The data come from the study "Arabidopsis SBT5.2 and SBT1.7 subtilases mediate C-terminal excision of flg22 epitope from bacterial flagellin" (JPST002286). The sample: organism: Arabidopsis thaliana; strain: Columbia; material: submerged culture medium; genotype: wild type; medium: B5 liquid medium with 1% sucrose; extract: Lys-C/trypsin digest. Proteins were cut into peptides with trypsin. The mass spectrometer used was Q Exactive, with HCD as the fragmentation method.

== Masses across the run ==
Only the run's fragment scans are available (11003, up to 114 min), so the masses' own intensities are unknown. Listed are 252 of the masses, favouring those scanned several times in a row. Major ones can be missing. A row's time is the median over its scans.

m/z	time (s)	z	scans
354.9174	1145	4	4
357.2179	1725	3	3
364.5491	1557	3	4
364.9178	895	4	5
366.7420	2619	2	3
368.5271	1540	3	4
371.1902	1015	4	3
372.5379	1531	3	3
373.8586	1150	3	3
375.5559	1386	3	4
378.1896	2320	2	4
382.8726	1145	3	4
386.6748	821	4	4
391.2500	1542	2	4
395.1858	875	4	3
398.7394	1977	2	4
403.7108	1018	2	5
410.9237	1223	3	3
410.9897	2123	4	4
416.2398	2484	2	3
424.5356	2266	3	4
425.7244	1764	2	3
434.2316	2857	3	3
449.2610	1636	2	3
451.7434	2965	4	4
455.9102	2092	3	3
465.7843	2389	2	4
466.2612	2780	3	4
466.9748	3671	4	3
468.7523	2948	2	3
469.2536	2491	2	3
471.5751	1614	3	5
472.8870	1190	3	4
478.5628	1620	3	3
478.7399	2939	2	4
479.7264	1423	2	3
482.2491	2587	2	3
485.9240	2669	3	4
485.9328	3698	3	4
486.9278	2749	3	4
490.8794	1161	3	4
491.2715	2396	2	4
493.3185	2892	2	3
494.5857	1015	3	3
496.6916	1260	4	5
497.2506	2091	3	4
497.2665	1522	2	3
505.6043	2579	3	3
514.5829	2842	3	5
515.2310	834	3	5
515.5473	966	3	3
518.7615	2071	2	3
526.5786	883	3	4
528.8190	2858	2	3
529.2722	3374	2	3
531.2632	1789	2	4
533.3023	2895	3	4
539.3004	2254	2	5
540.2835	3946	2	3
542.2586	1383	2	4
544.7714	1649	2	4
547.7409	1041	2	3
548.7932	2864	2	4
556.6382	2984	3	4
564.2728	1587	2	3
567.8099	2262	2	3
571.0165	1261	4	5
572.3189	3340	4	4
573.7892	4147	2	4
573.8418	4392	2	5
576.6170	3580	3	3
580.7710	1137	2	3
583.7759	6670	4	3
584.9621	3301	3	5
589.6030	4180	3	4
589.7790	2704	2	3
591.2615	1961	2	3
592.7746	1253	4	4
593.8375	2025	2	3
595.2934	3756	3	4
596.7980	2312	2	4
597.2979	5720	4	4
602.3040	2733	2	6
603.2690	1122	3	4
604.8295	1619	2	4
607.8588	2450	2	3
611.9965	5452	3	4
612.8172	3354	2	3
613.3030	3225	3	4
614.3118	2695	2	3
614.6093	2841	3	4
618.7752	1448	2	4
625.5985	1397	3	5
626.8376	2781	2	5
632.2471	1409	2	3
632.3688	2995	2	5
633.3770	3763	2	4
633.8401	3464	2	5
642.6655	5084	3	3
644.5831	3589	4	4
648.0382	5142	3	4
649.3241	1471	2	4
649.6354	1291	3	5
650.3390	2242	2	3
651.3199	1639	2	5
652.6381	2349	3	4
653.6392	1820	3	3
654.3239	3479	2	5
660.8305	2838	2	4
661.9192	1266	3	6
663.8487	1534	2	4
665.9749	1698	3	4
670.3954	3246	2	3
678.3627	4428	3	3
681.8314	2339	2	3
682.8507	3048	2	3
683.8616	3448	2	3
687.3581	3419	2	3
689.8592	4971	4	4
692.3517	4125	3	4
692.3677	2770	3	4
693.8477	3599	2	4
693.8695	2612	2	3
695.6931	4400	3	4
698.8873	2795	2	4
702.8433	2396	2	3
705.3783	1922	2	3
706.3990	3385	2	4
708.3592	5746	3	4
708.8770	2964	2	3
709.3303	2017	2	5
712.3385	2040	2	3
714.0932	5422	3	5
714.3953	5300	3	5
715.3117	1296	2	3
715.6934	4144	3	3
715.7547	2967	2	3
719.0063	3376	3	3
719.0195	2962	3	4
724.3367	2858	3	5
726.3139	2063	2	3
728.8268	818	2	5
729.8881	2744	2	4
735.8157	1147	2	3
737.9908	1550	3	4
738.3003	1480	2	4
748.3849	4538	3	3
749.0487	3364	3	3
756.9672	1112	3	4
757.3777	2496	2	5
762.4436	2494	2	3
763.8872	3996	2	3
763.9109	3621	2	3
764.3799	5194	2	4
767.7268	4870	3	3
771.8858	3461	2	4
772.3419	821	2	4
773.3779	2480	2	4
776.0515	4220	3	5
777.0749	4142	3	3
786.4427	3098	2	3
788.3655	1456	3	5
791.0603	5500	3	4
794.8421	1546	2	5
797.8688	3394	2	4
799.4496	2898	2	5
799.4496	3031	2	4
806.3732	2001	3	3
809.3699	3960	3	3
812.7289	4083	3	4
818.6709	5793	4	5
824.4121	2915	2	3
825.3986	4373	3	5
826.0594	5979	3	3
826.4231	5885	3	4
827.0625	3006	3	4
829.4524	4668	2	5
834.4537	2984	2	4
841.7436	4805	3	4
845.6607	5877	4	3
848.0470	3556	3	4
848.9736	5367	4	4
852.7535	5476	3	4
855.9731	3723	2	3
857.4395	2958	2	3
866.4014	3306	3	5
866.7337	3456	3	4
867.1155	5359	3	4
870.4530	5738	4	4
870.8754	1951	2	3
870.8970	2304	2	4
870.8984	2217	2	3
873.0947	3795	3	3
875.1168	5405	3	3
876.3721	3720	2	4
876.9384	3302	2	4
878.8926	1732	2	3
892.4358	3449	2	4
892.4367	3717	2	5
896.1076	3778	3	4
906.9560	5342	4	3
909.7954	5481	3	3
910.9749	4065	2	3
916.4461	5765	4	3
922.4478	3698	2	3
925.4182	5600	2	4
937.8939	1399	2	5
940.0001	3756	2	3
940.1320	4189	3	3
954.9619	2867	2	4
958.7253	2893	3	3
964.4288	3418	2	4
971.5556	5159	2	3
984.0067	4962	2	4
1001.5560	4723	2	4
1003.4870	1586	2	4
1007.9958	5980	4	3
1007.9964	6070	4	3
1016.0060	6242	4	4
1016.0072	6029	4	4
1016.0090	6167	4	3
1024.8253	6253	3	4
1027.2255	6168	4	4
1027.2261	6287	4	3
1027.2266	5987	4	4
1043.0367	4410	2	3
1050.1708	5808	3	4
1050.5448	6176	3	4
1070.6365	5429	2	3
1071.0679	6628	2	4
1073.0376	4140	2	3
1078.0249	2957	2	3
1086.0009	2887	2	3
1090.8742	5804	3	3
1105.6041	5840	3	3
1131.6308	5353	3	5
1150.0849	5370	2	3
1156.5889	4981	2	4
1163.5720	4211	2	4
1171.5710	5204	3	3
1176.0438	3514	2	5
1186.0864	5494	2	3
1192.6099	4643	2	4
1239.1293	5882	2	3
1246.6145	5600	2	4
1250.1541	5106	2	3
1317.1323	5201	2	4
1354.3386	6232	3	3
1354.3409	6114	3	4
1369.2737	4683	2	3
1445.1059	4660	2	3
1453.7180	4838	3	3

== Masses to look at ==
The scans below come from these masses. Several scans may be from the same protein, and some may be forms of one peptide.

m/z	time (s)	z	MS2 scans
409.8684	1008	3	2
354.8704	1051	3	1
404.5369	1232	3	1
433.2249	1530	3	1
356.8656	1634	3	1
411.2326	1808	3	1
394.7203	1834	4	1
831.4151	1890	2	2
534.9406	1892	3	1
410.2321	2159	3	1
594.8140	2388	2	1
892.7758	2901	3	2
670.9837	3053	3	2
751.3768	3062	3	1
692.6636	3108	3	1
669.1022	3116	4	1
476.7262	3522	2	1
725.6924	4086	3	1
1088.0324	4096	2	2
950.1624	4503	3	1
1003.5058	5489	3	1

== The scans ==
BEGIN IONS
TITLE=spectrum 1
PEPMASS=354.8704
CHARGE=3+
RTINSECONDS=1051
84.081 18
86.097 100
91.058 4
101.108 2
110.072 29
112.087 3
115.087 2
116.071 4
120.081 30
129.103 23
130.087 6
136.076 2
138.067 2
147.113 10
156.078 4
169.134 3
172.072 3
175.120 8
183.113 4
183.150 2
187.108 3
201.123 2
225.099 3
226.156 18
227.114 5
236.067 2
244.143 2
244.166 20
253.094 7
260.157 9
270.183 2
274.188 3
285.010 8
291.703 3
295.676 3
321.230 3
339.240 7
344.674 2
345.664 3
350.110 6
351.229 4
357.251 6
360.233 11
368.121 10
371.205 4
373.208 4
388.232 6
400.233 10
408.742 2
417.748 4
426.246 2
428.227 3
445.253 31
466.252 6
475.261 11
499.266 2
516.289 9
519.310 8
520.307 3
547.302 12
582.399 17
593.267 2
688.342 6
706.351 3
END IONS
Possible identities:
1. LDDHPKLPK (0.99)
Labelled peaks:
y1 147.113
y2 244.166
y3 357.251
y5 582.399
y5^2 291.703
y6^2 360.233
y7^2 417.748
y8^2 475.261
b6 706.351
y1-H2O 129.103
y1-NH3 130.087
y2-H2O 226.156
y3-H2O 339.240
y7-H2O^2 408.742
y8-H2O^2 466.252
b6-H2O 688.342
b6-H2O^2 344.674
a2 201.123
internal DH-CO 225.099
internal DH 253.094
internal DDH 368.121
imm. K-NH3 84.081
imm. L/I 86.097
imm. K 101.108
imm. H 110.072

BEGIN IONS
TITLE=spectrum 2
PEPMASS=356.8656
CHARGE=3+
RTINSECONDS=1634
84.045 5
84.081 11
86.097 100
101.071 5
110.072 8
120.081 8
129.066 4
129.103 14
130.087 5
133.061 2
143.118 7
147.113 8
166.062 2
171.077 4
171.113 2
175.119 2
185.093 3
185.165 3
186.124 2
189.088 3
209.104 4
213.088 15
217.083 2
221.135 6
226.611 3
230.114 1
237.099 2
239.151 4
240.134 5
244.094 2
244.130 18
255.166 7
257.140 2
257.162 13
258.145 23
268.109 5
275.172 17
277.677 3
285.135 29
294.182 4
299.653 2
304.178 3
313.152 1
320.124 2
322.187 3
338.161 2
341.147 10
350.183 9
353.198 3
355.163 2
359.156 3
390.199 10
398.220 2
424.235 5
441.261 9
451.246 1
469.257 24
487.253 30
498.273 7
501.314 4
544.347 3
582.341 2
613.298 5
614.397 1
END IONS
Possible identities:
1. FHALLPDQK (0.99)
Labelled peaks:
y1 147.113
y2 275.172
y3 390.199
y4 487.253
y4^2 244.130
b2 285.135
b4 469.257
b5 582.341
y1-H2O 129.103
y1-NH3 130.087
y2-H2O 257.162
y2-NH3 258.145
b3-H2O 338.161
b4-H2O 451.246
a2 257.140
a4 441.261
internal PD-CO 185.093
internal HA 209.104
internal PD 213.088
internal DQ 244.094
internal HAL 322.187
internal PDQ 341.147
imm. Q-NH3 84.045
imm. K-NH3 84.081
imm. L/I 86.097
imm. Q 101.071
imm. H 110.072
imm. F 120.081

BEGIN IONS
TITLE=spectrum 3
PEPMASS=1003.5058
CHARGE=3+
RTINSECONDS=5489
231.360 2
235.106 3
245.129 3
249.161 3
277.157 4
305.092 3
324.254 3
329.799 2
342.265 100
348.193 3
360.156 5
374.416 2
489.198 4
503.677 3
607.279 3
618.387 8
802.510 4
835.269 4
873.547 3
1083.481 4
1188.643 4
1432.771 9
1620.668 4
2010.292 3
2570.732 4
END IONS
Possible identities:
1. YIAFPAISC(cam)GIYGYPFDEAAAIGISTIK (0.90)
Labelled peaks:
y6 618.387
y8 802.510
y9 873.547
y14 1432.771
b2 277.157
b3 348.193
a2 249.161
internal SC(cam)G 305.092
internal PFD 360.156
internal PFDE 489.198

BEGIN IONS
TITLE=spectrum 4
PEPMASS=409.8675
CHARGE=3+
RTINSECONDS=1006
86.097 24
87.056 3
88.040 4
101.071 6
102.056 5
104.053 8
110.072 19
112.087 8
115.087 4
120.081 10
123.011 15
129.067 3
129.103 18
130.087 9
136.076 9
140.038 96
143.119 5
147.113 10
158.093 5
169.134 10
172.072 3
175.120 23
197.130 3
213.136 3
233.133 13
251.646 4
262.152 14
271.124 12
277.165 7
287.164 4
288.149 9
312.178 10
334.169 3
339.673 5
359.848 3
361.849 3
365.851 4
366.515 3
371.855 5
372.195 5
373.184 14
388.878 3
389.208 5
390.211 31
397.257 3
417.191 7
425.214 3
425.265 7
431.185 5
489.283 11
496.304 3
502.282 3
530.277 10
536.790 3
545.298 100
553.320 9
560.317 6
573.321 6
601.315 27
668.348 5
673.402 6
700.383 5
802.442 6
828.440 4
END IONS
Possible identities:
1. M(ox)LGGGGADGAIHR (0.99)
Labelled peaks:
y1 175.120
y2 312.178
y3 425.265
y3^2 213.136
y4 496.304
y5 553.320
y5^2 277.165
y6 668.348
y1-NH3 158.093
b2-CH4SO 197.130
b6-CH4SO 425.214
a2 233.133
imm. L/I 86.097
imm. D 88.040
imm. M 104.053
imm. H 110.072
imm. R-NH3 112.087

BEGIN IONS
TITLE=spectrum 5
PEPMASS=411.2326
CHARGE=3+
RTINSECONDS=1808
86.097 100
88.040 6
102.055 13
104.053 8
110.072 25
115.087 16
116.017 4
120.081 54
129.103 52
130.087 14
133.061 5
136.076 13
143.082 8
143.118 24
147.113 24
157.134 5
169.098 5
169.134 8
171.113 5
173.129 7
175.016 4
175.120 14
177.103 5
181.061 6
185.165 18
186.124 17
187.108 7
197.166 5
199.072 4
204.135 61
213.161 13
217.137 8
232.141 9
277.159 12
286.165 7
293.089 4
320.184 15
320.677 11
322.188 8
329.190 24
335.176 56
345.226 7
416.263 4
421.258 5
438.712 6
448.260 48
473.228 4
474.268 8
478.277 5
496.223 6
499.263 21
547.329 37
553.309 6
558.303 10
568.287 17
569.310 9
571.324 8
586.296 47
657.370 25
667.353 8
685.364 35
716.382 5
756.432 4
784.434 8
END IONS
Possible identities:
1. GLRGDSVVLMGK (0.99)
Labelled peaks:
y1 147.113
y2 204.135
y3 335.176
y4 448.260
y5 547.329
b2 171.113
b5 499.263
b6 586.296
b7 685.364
b8 784.434
y1-H2O 129.103
y1-NH3 130.087
y2-H2O 186.124
y2-NH3 187.108
b6-H2O 568.287
b7-H2O 667.353
a2 143.118
a6 558.303
a7 657.370
internal VL-CO 185.165
internal VL 213.161
imm. L/I 86.097
imm. D 88.040
imm. M 104.053

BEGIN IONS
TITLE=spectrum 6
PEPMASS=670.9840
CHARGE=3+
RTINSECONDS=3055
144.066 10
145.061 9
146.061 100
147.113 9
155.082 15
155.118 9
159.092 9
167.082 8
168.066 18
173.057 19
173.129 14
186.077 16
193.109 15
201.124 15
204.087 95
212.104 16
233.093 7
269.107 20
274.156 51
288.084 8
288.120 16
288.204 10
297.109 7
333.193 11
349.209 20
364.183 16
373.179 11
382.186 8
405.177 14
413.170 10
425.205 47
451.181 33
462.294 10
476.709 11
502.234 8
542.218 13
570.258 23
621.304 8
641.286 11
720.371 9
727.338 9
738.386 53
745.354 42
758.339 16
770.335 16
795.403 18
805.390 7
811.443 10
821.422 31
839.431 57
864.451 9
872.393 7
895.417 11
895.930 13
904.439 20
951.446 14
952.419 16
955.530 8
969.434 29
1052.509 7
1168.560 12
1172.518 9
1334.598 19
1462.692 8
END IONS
Possible identities: none found

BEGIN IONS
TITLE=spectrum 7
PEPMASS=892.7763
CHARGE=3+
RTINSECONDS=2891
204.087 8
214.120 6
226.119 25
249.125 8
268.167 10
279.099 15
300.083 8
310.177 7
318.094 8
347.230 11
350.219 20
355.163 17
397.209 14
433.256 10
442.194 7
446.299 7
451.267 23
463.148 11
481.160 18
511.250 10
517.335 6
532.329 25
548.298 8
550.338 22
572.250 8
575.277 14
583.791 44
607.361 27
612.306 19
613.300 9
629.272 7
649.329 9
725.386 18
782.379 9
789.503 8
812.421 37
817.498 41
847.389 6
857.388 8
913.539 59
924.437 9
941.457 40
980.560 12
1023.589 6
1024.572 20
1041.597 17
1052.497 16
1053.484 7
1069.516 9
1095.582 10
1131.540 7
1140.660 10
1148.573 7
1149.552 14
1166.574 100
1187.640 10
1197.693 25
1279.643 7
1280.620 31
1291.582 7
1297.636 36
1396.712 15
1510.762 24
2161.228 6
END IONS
Possible identities:
1. VIHTVGPIYDSDVNPQESLTNSYK (0.99)
Labelled peaks:
y2 310.177
y3 397.209
y4 511.250
y5 612.306
y6 725.386
y7 812.421
y8 941.457
y9 1069.516
y10 1166.574
y10^2 583.791
y11 1280.620
b3 350.219
b4 451.267
b5 550.338
b6 607.361
b8 817.498
b9 980.560
b10 1095.582
b10^2 548.298
b12 1297.636
b12^2 649.329
b13 1396.712
b14 1510.762
y8-NH3 924.437
y9-NH3 1052.497
y10-H2O 1148.573
y10-NH3 1149.552
y10-NH3^2 575.277
y14-H2O^2 782.379
b4-H2O 433.256
b5-H2O 532.329
b12-H2O 1279.643
a8 789.503
internal VN 214.120
internal PQ 226.119
internal GPI 268.167
internal YD 279.099
internal DSD-H2O 300.083
internal DSD 318.094
internal PQE 355.163
internal PQES 442.194
internal YDSD 481.160

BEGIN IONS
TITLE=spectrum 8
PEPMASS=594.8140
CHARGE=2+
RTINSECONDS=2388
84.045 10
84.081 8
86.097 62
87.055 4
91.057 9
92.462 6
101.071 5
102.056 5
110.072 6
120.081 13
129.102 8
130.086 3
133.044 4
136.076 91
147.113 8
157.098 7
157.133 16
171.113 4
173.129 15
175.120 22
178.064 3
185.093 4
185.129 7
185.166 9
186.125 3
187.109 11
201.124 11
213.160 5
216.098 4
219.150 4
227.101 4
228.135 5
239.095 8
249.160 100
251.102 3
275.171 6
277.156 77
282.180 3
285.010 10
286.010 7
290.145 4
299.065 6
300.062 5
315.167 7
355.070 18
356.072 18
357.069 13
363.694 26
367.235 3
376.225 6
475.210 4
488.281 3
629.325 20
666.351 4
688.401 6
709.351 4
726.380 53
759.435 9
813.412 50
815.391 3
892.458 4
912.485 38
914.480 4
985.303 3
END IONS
Possible identities:
1. YLVSPPEIDR (0.99)
Labelled peaks:
y1 175.120
y2 290.145
y5 629.325
y5^2 315.167
y6 726.380
y6^2 363.694
y7 813.412
y8 912.485
b2 277.156
b3 376.225
y6-NH3 709.351
a2 249.160
internal SP-CO 157.098
internal SP 185.093
internal LV-CO 185.166
internal VS 187.109
internal LV 213.160
internal PE 227.101
imm. E-H2O 84.045
imm. L/I 86.097
imm. E 102.056
imm. Y 136.076

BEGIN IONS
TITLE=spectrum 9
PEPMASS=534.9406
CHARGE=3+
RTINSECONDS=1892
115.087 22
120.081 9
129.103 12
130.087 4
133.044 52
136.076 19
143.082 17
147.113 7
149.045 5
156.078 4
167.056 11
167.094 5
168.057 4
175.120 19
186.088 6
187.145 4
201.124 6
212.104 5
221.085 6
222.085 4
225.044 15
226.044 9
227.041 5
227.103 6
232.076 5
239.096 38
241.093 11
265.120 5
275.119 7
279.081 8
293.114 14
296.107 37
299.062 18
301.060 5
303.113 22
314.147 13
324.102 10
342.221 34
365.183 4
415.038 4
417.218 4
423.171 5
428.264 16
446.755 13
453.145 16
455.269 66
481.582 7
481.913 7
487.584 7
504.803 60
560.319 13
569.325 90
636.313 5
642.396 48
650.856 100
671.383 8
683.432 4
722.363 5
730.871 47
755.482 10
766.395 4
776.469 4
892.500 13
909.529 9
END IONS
Possible identities:
1. AAC(cam)YEVPEVRPGVR (0.99)
Labelled peaks:
y1 175.120
y4 428.264
y6 683.432
y6^2 342.221
y8 909.529
y8^2 455.269
y9^2 504.803
y10^2 569.325
y11^2 650.856
y12^2 730.871
y12^3 487.584
y13^2 766.395
b2 143.082
b3 303.113
y8-NH3 892.500
y8-NH3^2 446.755
y10-H2O^2 560.319
y12-NH3^2 722.363
a2 115.087
a3 275.119
internal PE 227.103
internal AC(cam) 232.076
internal YE-CO 265.120
internal YE 293.114
internal C(cam)Y-CO 296.107
internal C(cam)Y 324.102
internal C(cam)YE 453.145
imm. C(cam) 133.044
imm. Y 136.076

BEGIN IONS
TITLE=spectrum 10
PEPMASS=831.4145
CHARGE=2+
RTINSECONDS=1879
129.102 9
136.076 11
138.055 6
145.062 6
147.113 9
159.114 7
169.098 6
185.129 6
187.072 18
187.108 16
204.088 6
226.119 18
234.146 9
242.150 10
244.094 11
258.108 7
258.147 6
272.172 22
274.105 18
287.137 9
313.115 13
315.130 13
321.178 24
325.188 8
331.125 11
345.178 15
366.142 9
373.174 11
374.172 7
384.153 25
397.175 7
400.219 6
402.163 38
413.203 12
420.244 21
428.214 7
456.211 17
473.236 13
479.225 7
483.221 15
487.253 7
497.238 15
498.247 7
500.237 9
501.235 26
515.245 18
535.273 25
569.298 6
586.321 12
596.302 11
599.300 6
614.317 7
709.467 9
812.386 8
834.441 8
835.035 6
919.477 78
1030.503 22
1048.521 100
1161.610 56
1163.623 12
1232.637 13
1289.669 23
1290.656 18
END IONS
Possible identities:
1. VSGEGAIESPTVDVSSK (0.99)
Labelled peaks:
y1 147.113
y2 234.146
y3 321.178
y4 420.244
y5 535.273
y9 919.477
y10 1048.521
y11 1161.610
y12 1232.637
y13 1289.669
b2 187.108
b4 373.174
b6 501.235
b7 614.317
y1-H2O 129.102
y10-H2O 1030.503
b2-H2O 169.098
b3-H2O 226.119
b6-H2O 483.221
b7-H2O 596.302
b9-H2O 812.386
a2 159.114
a4 345.178
a6 473.236
a7 586.321
internal SG 145.062
internal AI 185.129
internal GE 187.072
internal GAI 242.150
internal GEG 244.094
internal EGA 258.108
internal SGE 274.105
internal GEGA 315.130
internal SGEG 331.125
internal PTVD 413.203

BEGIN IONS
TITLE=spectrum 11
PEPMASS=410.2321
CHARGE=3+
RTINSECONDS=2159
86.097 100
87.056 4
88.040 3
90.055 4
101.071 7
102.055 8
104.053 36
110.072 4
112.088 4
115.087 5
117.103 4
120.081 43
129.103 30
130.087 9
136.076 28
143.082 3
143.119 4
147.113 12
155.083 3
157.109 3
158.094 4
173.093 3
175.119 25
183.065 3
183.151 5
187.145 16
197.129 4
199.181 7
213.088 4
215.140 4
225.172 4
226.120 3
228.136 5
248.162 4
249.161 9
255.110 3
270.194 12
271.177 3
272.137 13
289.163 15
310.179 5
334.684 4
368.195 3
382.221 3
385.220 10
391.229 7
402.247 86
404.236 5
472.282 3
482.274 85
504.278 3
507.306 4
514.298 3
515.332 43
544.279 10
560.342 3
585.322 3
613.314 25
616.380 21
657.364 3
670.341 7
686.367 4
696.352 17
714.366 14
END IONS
Possible identities:
1. RIPDMTIINR (0.85)
2. RIPDMTLINR (0.10)
I/L variants: identical fragment masses.
Labelled peaks, assuming the first:
y1 175.119
y2 289.163
y3 402.247
y4 515.332
y5 616.380
b2 270.194
b4 482.274
b5 613.314
b6 714.366
y1-H2O 157.109
y1-NH3 158.094
y2-NH3 272.137
y3-NH3 385.220
b6-H2O 696.352
a5 585.322
a6 686.367
internal TI-CO 187.145
internal TI-H2O 197.129
internal PD 213.088
internal TI 215.140
internal IN 228.136
imm. L/I 86.097
imm. N 87.056
imm. D 88.040
imm. M 104.053
imm. R-NH3 112.088

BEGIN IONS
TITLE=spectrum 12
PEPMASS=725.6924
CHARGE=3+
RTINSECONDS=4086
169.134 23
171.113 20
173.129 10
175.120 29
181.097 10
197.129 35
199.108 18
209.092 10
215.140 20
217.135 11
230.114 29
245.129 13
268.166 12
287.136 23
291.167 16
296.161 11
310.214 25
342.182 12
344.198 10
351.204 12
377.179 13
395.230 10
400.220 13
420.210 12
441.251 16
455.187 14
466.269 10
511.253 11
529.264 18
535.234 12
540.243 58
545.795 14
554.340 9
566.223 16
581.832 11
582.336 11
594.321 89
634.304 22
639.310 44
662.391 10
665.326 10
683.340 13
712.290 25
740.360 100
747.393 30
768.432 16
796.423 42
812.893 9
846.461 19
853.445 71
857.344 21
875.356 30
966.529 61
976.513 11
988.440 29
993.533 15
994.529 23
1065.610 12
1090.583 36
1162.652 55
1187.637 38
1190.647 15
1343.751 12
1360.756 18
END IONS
Possible identities:
1. EPGANDQYLPPFVIVDESGK (0.99)
Labelled peaks:
y3 291.167
y4 420.210
y5 535.234
y6 634.304
y7 747.393
y8 846.461
y9 993.533
y10 1090.583
y10^2 545.795
y11 1187.637
y11^2 594.321
y14^2 796.423
b7 712.290
b8 875.356
b9 988.440
b2-H2O 209.092
b6-H2O 566.223
b8-H2O 857.344
a2 199.108
internal PPF 342.182
internal PFV 344.198
internal PPFV 441.251
internal PGAND 455.187

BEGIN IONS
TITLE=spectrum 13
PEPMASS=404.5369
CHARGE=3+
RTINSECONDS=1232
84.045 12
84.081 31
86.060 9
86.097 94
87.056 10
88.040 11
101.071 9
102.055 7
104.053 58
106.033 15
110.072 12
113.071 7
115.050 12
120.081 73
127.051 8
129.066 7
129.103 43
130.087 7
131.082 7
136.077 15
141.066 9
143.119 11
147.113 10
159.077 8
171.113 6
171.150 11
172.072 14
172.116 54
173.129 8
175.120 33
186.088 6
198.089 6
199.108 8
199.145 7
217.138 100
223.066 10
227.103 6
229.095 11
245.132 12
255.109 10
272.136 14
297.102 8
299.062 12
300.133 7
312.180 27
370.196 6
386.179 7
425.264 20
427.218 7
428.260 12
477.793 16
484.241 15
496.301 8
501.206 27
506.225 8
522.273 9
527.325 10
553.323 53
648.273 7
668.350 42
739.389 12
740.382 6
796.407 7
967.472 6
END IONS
Compared with scan 4, the neutral mass is about 15.99 Da lighter. The peaks in common include that scan's y1, y2, y3, y4, y5 and y6.
Possible identities:
1. MLGGGGADGAIHR (0.99)
Labelled peaks:
y1 175.120
y2 312.180
y3 425.264
y4 496.301
y5 553.323
y6 668.350
y7 739.389
y7^2 370.196
y8 796.407
y9^2 427.218
y11 967.472
y11^2 484.241
b2 245.132
a2 217.138
internal GG-CO 87.056
internal GA-CO 101.071
internal GG 115.050
internal GA 129.066
internal LG-CO 143.119
internal LG 171.113
internal GGG 172.072
internal GGA 186.088
internal GGGG 229.095
imm. L/I 86.097
imm. D 88.040
imm. M 104.053
imm. H 110.072

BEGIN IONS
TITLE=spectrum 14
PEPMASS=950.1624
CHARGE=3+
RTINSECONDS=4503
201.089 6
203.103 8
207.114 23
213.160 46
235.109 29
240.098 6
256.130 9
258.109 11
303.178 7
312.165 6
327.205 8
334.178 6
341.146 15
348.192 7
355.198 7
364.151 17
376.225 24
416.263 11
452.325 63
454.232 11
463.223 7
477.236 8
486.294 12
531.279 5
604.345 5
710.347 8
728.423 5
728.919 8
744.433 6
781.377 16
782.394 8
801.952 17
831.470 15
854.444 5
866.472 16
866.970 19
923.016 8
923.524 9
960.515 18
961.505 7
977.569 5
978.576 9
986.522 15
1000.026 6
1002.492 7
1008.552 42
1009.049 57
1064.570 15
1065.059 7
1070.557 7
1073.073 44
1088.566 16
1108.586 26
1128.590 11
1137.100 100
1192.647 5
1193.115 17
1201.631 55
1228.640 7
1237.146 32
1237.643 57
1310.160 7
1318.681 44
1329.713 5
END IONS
Possible identities:
1. LVYAEGAENGLEFTIVRPFNWIGPR (0.99)
Labelled peaks:
y8 986.522
y12^2 728.423
y13^2 801.952
y14^2 866.472
y15^2 923.016
y17^2 1008.552
y18^2 1073.073
y19^2 1108.586
y20^2 1137.100
y21^2 1201.631
y22^2 1237.146
y23^2 1318.681
b2 213.160
b3 376.225
y3-NH3 312.165
y17-NH3^2 1000.026
y18-NH3^2 1064.570
y20-NH3^2 1128.590
y21-NH3^2 1193.115
y22-NH3^2 1228.640
y23-NH3^2 1310.160
internal AE 201.089
internal YA-CO 207.114
internal YA 235.109
internal AEG-H2O 240.098
internal AEG 258.109
internal VYA 334.178
internal YAE 364.151
internal VYAE 463.223
y12^2 M+1 728.919
y14^2 M+1 866.970
y15^2 M+1 923.524
y17^2 M+1 1009.049
y22^2 M+1 1237.643

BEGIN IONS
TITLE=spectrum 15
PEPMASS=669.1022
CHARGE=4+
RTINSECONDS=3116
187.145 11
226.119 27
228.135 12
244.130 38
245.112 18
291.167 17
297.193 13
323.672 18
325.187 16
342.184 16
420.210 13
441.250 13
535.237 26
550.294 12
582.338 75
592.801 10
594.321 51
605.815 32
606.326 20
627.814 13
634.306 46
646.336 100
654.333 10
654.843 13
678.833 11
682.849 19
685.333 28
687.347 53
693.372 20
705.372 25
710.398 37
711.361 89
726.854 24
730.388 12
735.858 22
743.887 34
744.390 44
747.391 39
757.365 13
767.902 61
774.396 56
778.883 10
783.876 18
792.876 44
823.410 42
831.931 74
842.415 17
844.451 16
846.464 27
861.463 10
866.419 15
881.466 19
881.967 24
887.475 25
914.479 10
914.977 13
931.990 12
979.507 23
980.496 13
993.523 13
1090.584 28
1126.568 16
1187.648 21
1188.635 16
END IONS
Against scan 12, the neutral mass is about 498.32 Da heavier. Recurring here: scan 12's y5, y6, y7, y8, y9, y10, y11 and y11^2.
Possible identities:
1. TLRKEPGANDQYLPPFVIVDESGK (0.90)
Labelled peaks:
y3 291.167
y4 420.210
y5 535.237
y6 634.306
y7 747.391
y8 846.464
y9 993.523
y10 1090.584
y11 1187.648
y11^2 594.321
b11^2 605.815
b12^2 687.347
b13^2 743.887
b16^2 914.479
b12-NH3^2 678.833
b15-H2O^2 831.931
a2 187.145
internal PGA 226.119
internal PPF 342.184
internal PPFV 441.250
b13^2 M+1 744.390
b16^2 M+1 914.977

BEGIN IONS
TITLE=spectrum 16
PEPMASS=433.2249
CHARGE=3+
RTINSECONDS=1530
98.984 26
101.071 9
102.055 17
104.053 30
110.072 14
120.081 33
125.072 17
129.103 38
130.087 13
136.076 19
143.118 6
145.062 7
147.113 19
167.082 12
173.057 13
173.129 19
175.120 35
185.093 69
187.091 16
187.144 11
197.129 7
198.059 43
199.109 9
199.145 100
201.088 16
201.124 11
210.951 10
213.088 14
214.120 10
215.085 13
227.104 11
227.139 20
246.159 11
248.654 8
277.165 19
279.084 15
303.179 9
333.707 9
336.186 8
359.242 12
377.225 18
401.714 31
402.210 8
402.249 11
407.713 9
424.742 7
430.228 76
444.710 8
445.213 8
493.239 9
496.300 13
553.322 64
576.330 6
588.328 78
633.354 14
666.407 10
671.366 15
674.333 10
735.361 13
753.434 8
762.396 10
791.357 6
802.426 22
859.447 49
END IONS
Possible identities:
1. TGGTSPMIGHIAR (0.90)
Labelled peaks:
y1 175.120
y2 246.159
y3 359.242
y4 496.300
y4^2 248.654
y5 553.322
y5^2 277.165
y6 666.407
y6^2 333.707
imm. M 104.053
imm. H 110.072

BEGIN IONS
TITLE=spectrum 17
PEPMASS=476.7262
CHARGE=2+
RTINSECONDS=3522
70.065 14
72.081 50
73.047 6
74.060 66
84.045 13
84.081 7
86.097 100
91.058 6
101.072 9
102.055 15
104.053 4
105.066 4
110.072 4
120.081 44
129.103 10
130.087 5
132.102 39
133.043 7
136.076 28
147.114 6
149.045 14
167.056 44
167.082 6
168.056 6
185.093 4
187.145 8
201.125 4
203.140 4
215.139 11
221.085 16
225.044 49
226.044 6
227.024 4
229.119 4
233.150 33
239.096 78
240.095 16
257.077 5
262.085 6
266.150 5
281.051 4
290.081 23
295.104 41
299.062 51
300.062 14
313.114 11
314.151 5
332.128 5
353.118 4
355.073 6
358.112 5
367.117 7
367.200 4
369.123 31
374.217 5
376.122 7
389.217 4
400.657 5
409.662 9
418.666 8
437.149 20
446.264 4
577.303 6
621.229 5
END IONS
Possible identities:
1. C(cam)EFPSVTL (0.95)
Labelled peaks:
y1 132.102
y2 233.150
b2 290.081
b3 437.149
b5 621.229
y2-H2O 215.139
a1 133.043
a2 262.085
imm. P 70.065
imm. V 72.081
imm. T 74.060
imm. E-H2O 84.045
imm. L/I 86.097
imm. E 102.055
imm. F 120.081

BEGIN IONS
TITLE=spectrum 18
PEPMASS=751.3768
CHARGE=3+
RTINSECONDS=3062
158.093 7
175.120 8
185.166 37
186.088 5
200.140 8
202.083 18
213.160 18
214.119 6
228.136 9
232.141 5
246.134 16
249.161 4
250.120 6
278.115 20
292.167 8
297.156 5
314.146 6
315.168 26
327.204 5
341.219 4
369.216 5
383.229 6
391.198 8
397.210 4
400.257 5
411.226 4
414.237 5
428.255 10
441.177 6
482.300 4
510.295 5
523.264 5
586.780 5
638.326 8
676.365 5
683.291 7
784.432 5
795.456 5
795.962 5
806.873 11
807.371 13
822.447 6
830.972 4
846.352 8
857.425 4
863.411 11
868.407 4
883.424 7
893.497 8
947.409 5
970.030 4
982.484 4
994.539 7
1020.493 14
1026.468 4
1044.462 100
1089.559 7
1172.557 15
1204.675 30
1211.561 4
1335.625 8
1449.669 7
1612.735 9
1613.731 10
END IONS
Possible identities:
1. VLSNLIYNYKPTYC(cam)GYAGR (0.99)
Labelled peaks:
y1 175.120
y2 232.141
y5 523.264
y6 683.291
y7 846.352
y8 947.409
y9 1044.462
y10 1172.557
y10^2 586.780
y11 1335.625
y12 1449.669
y13 1612.735
y13^2 806.873
y14^2 863.411
y17^2 1020.493
b2 213.160
b4 414.237
y1-NH3 158.093
b4-NH3 397.210
b5-NH3 510.295
a2 185.166
internal NL-CO 200.140
internal SN 202.083
internal NL 228.136
internal YN-CO 250.120
internal YN 278.115
internal YK 292.167
internal LSN-H2O 297.156
internal LSN 315.168
internal KPT 327.204
internal NLI 341.219
internal IYN 391.198
internal LSNL 428.255
internal YNY 441.177
y13^2 M+1 807.371
y13 M+1 1613.731
Likely interfering peptide: NAQNYAIGSKPLTAALNVYSR/3 at m/z 751.07, with b2 186.088, b3 314.146, y5 638.326, y7 822.447, y9 994.539, y11 1204.675

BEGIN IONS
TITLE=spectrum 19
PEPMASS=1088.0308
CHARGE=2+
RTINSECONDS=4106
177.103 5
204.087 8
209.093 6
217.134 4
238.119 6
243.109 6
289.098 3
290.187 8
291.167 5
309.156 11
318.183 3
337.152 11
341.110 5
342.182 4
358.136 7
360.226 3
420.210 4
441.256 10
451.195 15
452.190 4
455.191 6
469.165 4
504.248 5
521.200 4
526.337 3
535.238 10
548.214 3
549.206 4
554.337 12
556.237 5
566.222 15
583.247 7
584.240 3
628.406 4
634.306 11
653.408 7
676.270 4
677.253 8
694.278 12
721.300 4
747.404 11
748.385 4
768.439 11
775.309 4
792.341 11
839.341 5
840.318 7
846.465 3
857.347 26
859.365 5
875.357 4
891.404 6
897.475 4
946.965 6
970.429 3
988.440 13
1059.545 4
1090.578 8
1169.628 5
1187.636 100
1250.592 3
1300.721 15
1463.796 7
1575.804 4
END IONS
Same neutral mass as scan 12, at another charge and at about the same time. Recurring here: that scan's b9, y3, y4, y5, y6, y8, y10 and y11.
Possible identities:
1. EPGANDQYLPPFVIVDESGK (0.99)
Labelled peaks:
y3 291.167
y4 420.210
y5 535.238
y6 634.306
y8 846.465
y10 1090.578
y11 1187.636
y12 1300.721
y13 1463.796
b8 875.357
b9 988.440
y11-H2O 1169.628
b2-H2O 209.093
b4-H2O 337.152
b5-H2O 451.195
b6-H2O 566.222
b7-H2O 694.278
b8-H2O 857.347
b9-H2O 970.429
internal GAN 243.109
internal PPF 342.182
internal NDQ 358.136
internal PGAND 455.191
internal NDQY 521.200
internal PPFVI 554.337
internal PGANDQ 583.247
internal PPFVIV 653.408

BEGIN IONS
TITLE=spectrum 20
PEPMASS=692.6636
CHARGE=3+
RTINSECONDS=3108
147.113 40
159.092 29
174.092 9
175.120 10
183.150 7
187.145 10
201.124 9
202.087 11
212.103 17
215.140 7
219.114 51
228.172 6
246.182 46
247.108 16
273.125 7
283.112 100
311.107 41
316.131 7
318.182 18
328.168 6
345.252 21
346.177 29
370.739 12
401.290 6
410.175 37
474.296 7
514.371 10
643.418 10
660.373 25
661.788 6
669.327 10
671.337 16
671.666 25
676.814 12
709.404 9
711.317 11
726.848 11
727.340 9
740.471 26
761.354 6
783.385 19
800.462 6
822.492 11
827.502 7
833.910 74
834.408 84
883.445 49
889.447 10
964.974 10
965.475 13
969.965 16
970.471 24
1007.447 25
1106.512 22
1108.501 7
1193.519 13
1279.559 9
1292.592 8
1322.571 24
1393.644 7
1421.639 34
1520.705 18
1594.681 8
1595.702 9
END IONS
Possible identities:
1. M(ox)YVTLDRYENDWEVVK (0.99)
Labelled peaks:
y1 147.113
y2 246.182
y3 345.252
y4 474.296
y5 660.373
y7 889.447
y10^2 669.327
y11^2 726.848
y12^2 783.385
y13^2 833.910
y14^2 883.445
y15^2 964.974
b2 311.107
b3 410.175
y2-H2O 228.172
b2-CH4SO 247.108
b3-CH4SO 346.177
a2 283.112
prec-CH4SO^3 671.337
internal TL-CO 187.145
internal VT 201.124
internal TL 215.140
internal WE 316.131
imm. W 159.092
prec-CH4SO^3 M+1 671.666
y13^2 M+1 834.408
y15^2 M+1 965.475

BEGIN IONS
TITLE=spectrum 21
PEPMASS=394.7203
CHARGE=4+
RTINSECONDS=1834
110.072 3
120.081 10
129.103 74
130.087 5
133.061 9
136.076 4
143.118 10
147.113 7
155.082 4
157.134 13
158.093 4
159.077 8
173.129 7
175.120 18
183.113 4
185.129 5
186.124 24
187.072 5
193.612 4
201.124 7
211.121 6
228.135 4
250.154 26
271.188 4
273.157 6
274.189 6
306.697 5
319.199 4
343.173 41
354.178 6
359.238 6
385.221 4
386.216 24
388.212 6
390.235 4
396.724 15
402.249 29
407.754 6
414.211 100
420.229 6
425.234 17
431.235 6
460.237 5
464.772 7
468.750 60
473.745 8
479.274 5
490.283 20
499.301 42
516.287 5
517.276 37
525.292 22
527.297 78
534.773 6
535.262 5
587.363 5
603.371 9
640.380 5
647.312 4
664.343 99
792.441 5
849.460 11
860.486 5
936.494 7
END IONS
Possible identities:
1. ARDAILSGKFDQVR (0.99)
Labelled peaks:
y1 175.120
y2 274.189
y3 402.249
y4 517.276
y5 664.343
y6 792.441
y6^2 396.724
y7 849.460
y7^2 425.234
y8 936.494
y8^2 468.750
y9^2 525.292
b3 343.173
b4 414.211
b5 527.297
b6 640.380
y1-NH3 158.093
y3-NH3 385.221
y5-NH3 647.312
y6-NH3^2 388.212
y8-NH3^2 460.237
y9-H2O^2 516.287
b2-NH3 211.121
a4 386.216
a5 499.301
internal AI-CO 157.134
internal DA-CO 159.077
internal LS-CO 173.129
internal LS-H2O 183.113
internal AI 185.129
internal GK 186.124
internal DA 187.072
internal LS 201.124
internal QV 228.135
internal SGK 273.157
internal SGKF 420.229
imm. F 120.081

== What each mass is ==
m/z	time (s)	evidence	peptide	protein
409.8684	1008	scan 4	M(ox)LGGGGADGAIHR	Appr-1-p processing enzyme family protein (Q8H114)
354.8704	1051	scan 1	LDDHPKLPK	PGM1
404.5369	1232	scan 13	MLGGGGADGAIHR	Appr-1-p processing enzyme family protein (Q8H114)
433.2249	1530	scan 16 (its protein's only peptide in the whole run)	TGGTSPMIGHIAR	hypothetical protein (A0A7G2E9C3) (rests on one peptide)
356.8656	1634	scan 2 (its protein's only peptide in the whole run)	FHALLPDQK	Uncharacterized protein (Q87X89) (rests on one peptide)
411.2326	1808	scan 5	GLRGDSVVLMGK	RPP0B (or a close relative)
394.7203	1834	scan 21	ARDAILSGKFDQVR	PGM1 (or a close relative)
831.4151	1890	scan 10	VSGEGAIESPTVDVSSK	AXS1
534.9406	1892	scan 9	AAC(cam)YEVPEVRPGVR	Appr-1-p processing enzyme family protein (Q8H114)
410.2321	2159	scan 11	RIPDMTIINR	AXS1 (or a close relative)
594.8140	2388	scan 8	YLVSPPEIDR	PGM1
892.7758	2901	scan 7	VIHTVGPIYDSDVNPQESLTNSYK	Appr-1-p processing enzyme family protein (Q8H114)
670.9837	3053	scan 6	unknown	-
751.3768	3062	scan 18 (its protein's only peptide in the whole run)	VLSNLIYNYKPTYC(cam)GYAGR	GGH1 (rests on one peptide)
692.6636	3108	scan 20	M(ox)YVTLDRYENDWEVVK	PGM1
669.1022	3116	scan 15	TLRKEPGANDQYLPPFVIVDESGK	PGM1
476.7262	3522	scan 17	C(cam)EFPSVTL	glucan endo-1,3-beta-D-glucosidase (A0A654F4Y2)
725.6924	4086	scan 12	EPGANDQYLPPFVIVDESGK	PGM1
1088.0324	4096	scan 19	EPGANDQYLPPFVIVDESGK	PGM1
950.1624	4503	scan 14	LVYAEGAENGLEFTIVRPFNWIGPR	AXS1 (or a close relative)
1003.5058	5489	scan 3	YIAFPAISC(cam)GIYGYPFDEAAAIGISTIK	Appr-1-p processing enzyme family protein (Q8H114)

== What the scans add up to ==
- Scans 1, 8, 12, 15, 19, 20 and 21: 6 peptides of 2,3-bisphosphoglycerate-independent phosphoglycerate mutase 1 (PGM1, O04499, Arabidopsis thaliana). These scans cover residues 9-17, 206-221, 245-268, 330-339 and 409-422 of its 557 residues. 1 of the peptides could also come from a close relative.
- Scans 3, 4, 7, 9 and 13: 4 peptides of Appr-1-p processing enzyme family protein (At2g40600, Q8H114, Arabidopsis thaliana). These scans cover residues 109-121, 129-142, 161-184 and 197-224 of its 257 residues.
- Scans 10, 11 and 14: 3 peptides of UDP-D-apiose/UDP-D-xylose synthase 1 (AXS1, Q9ZUY6, Arabidopsis thaliana). These scans cover residues 195-219, 312-328 and 341-350 of its 389 residues. 2 of the peptides could also come from a close relative.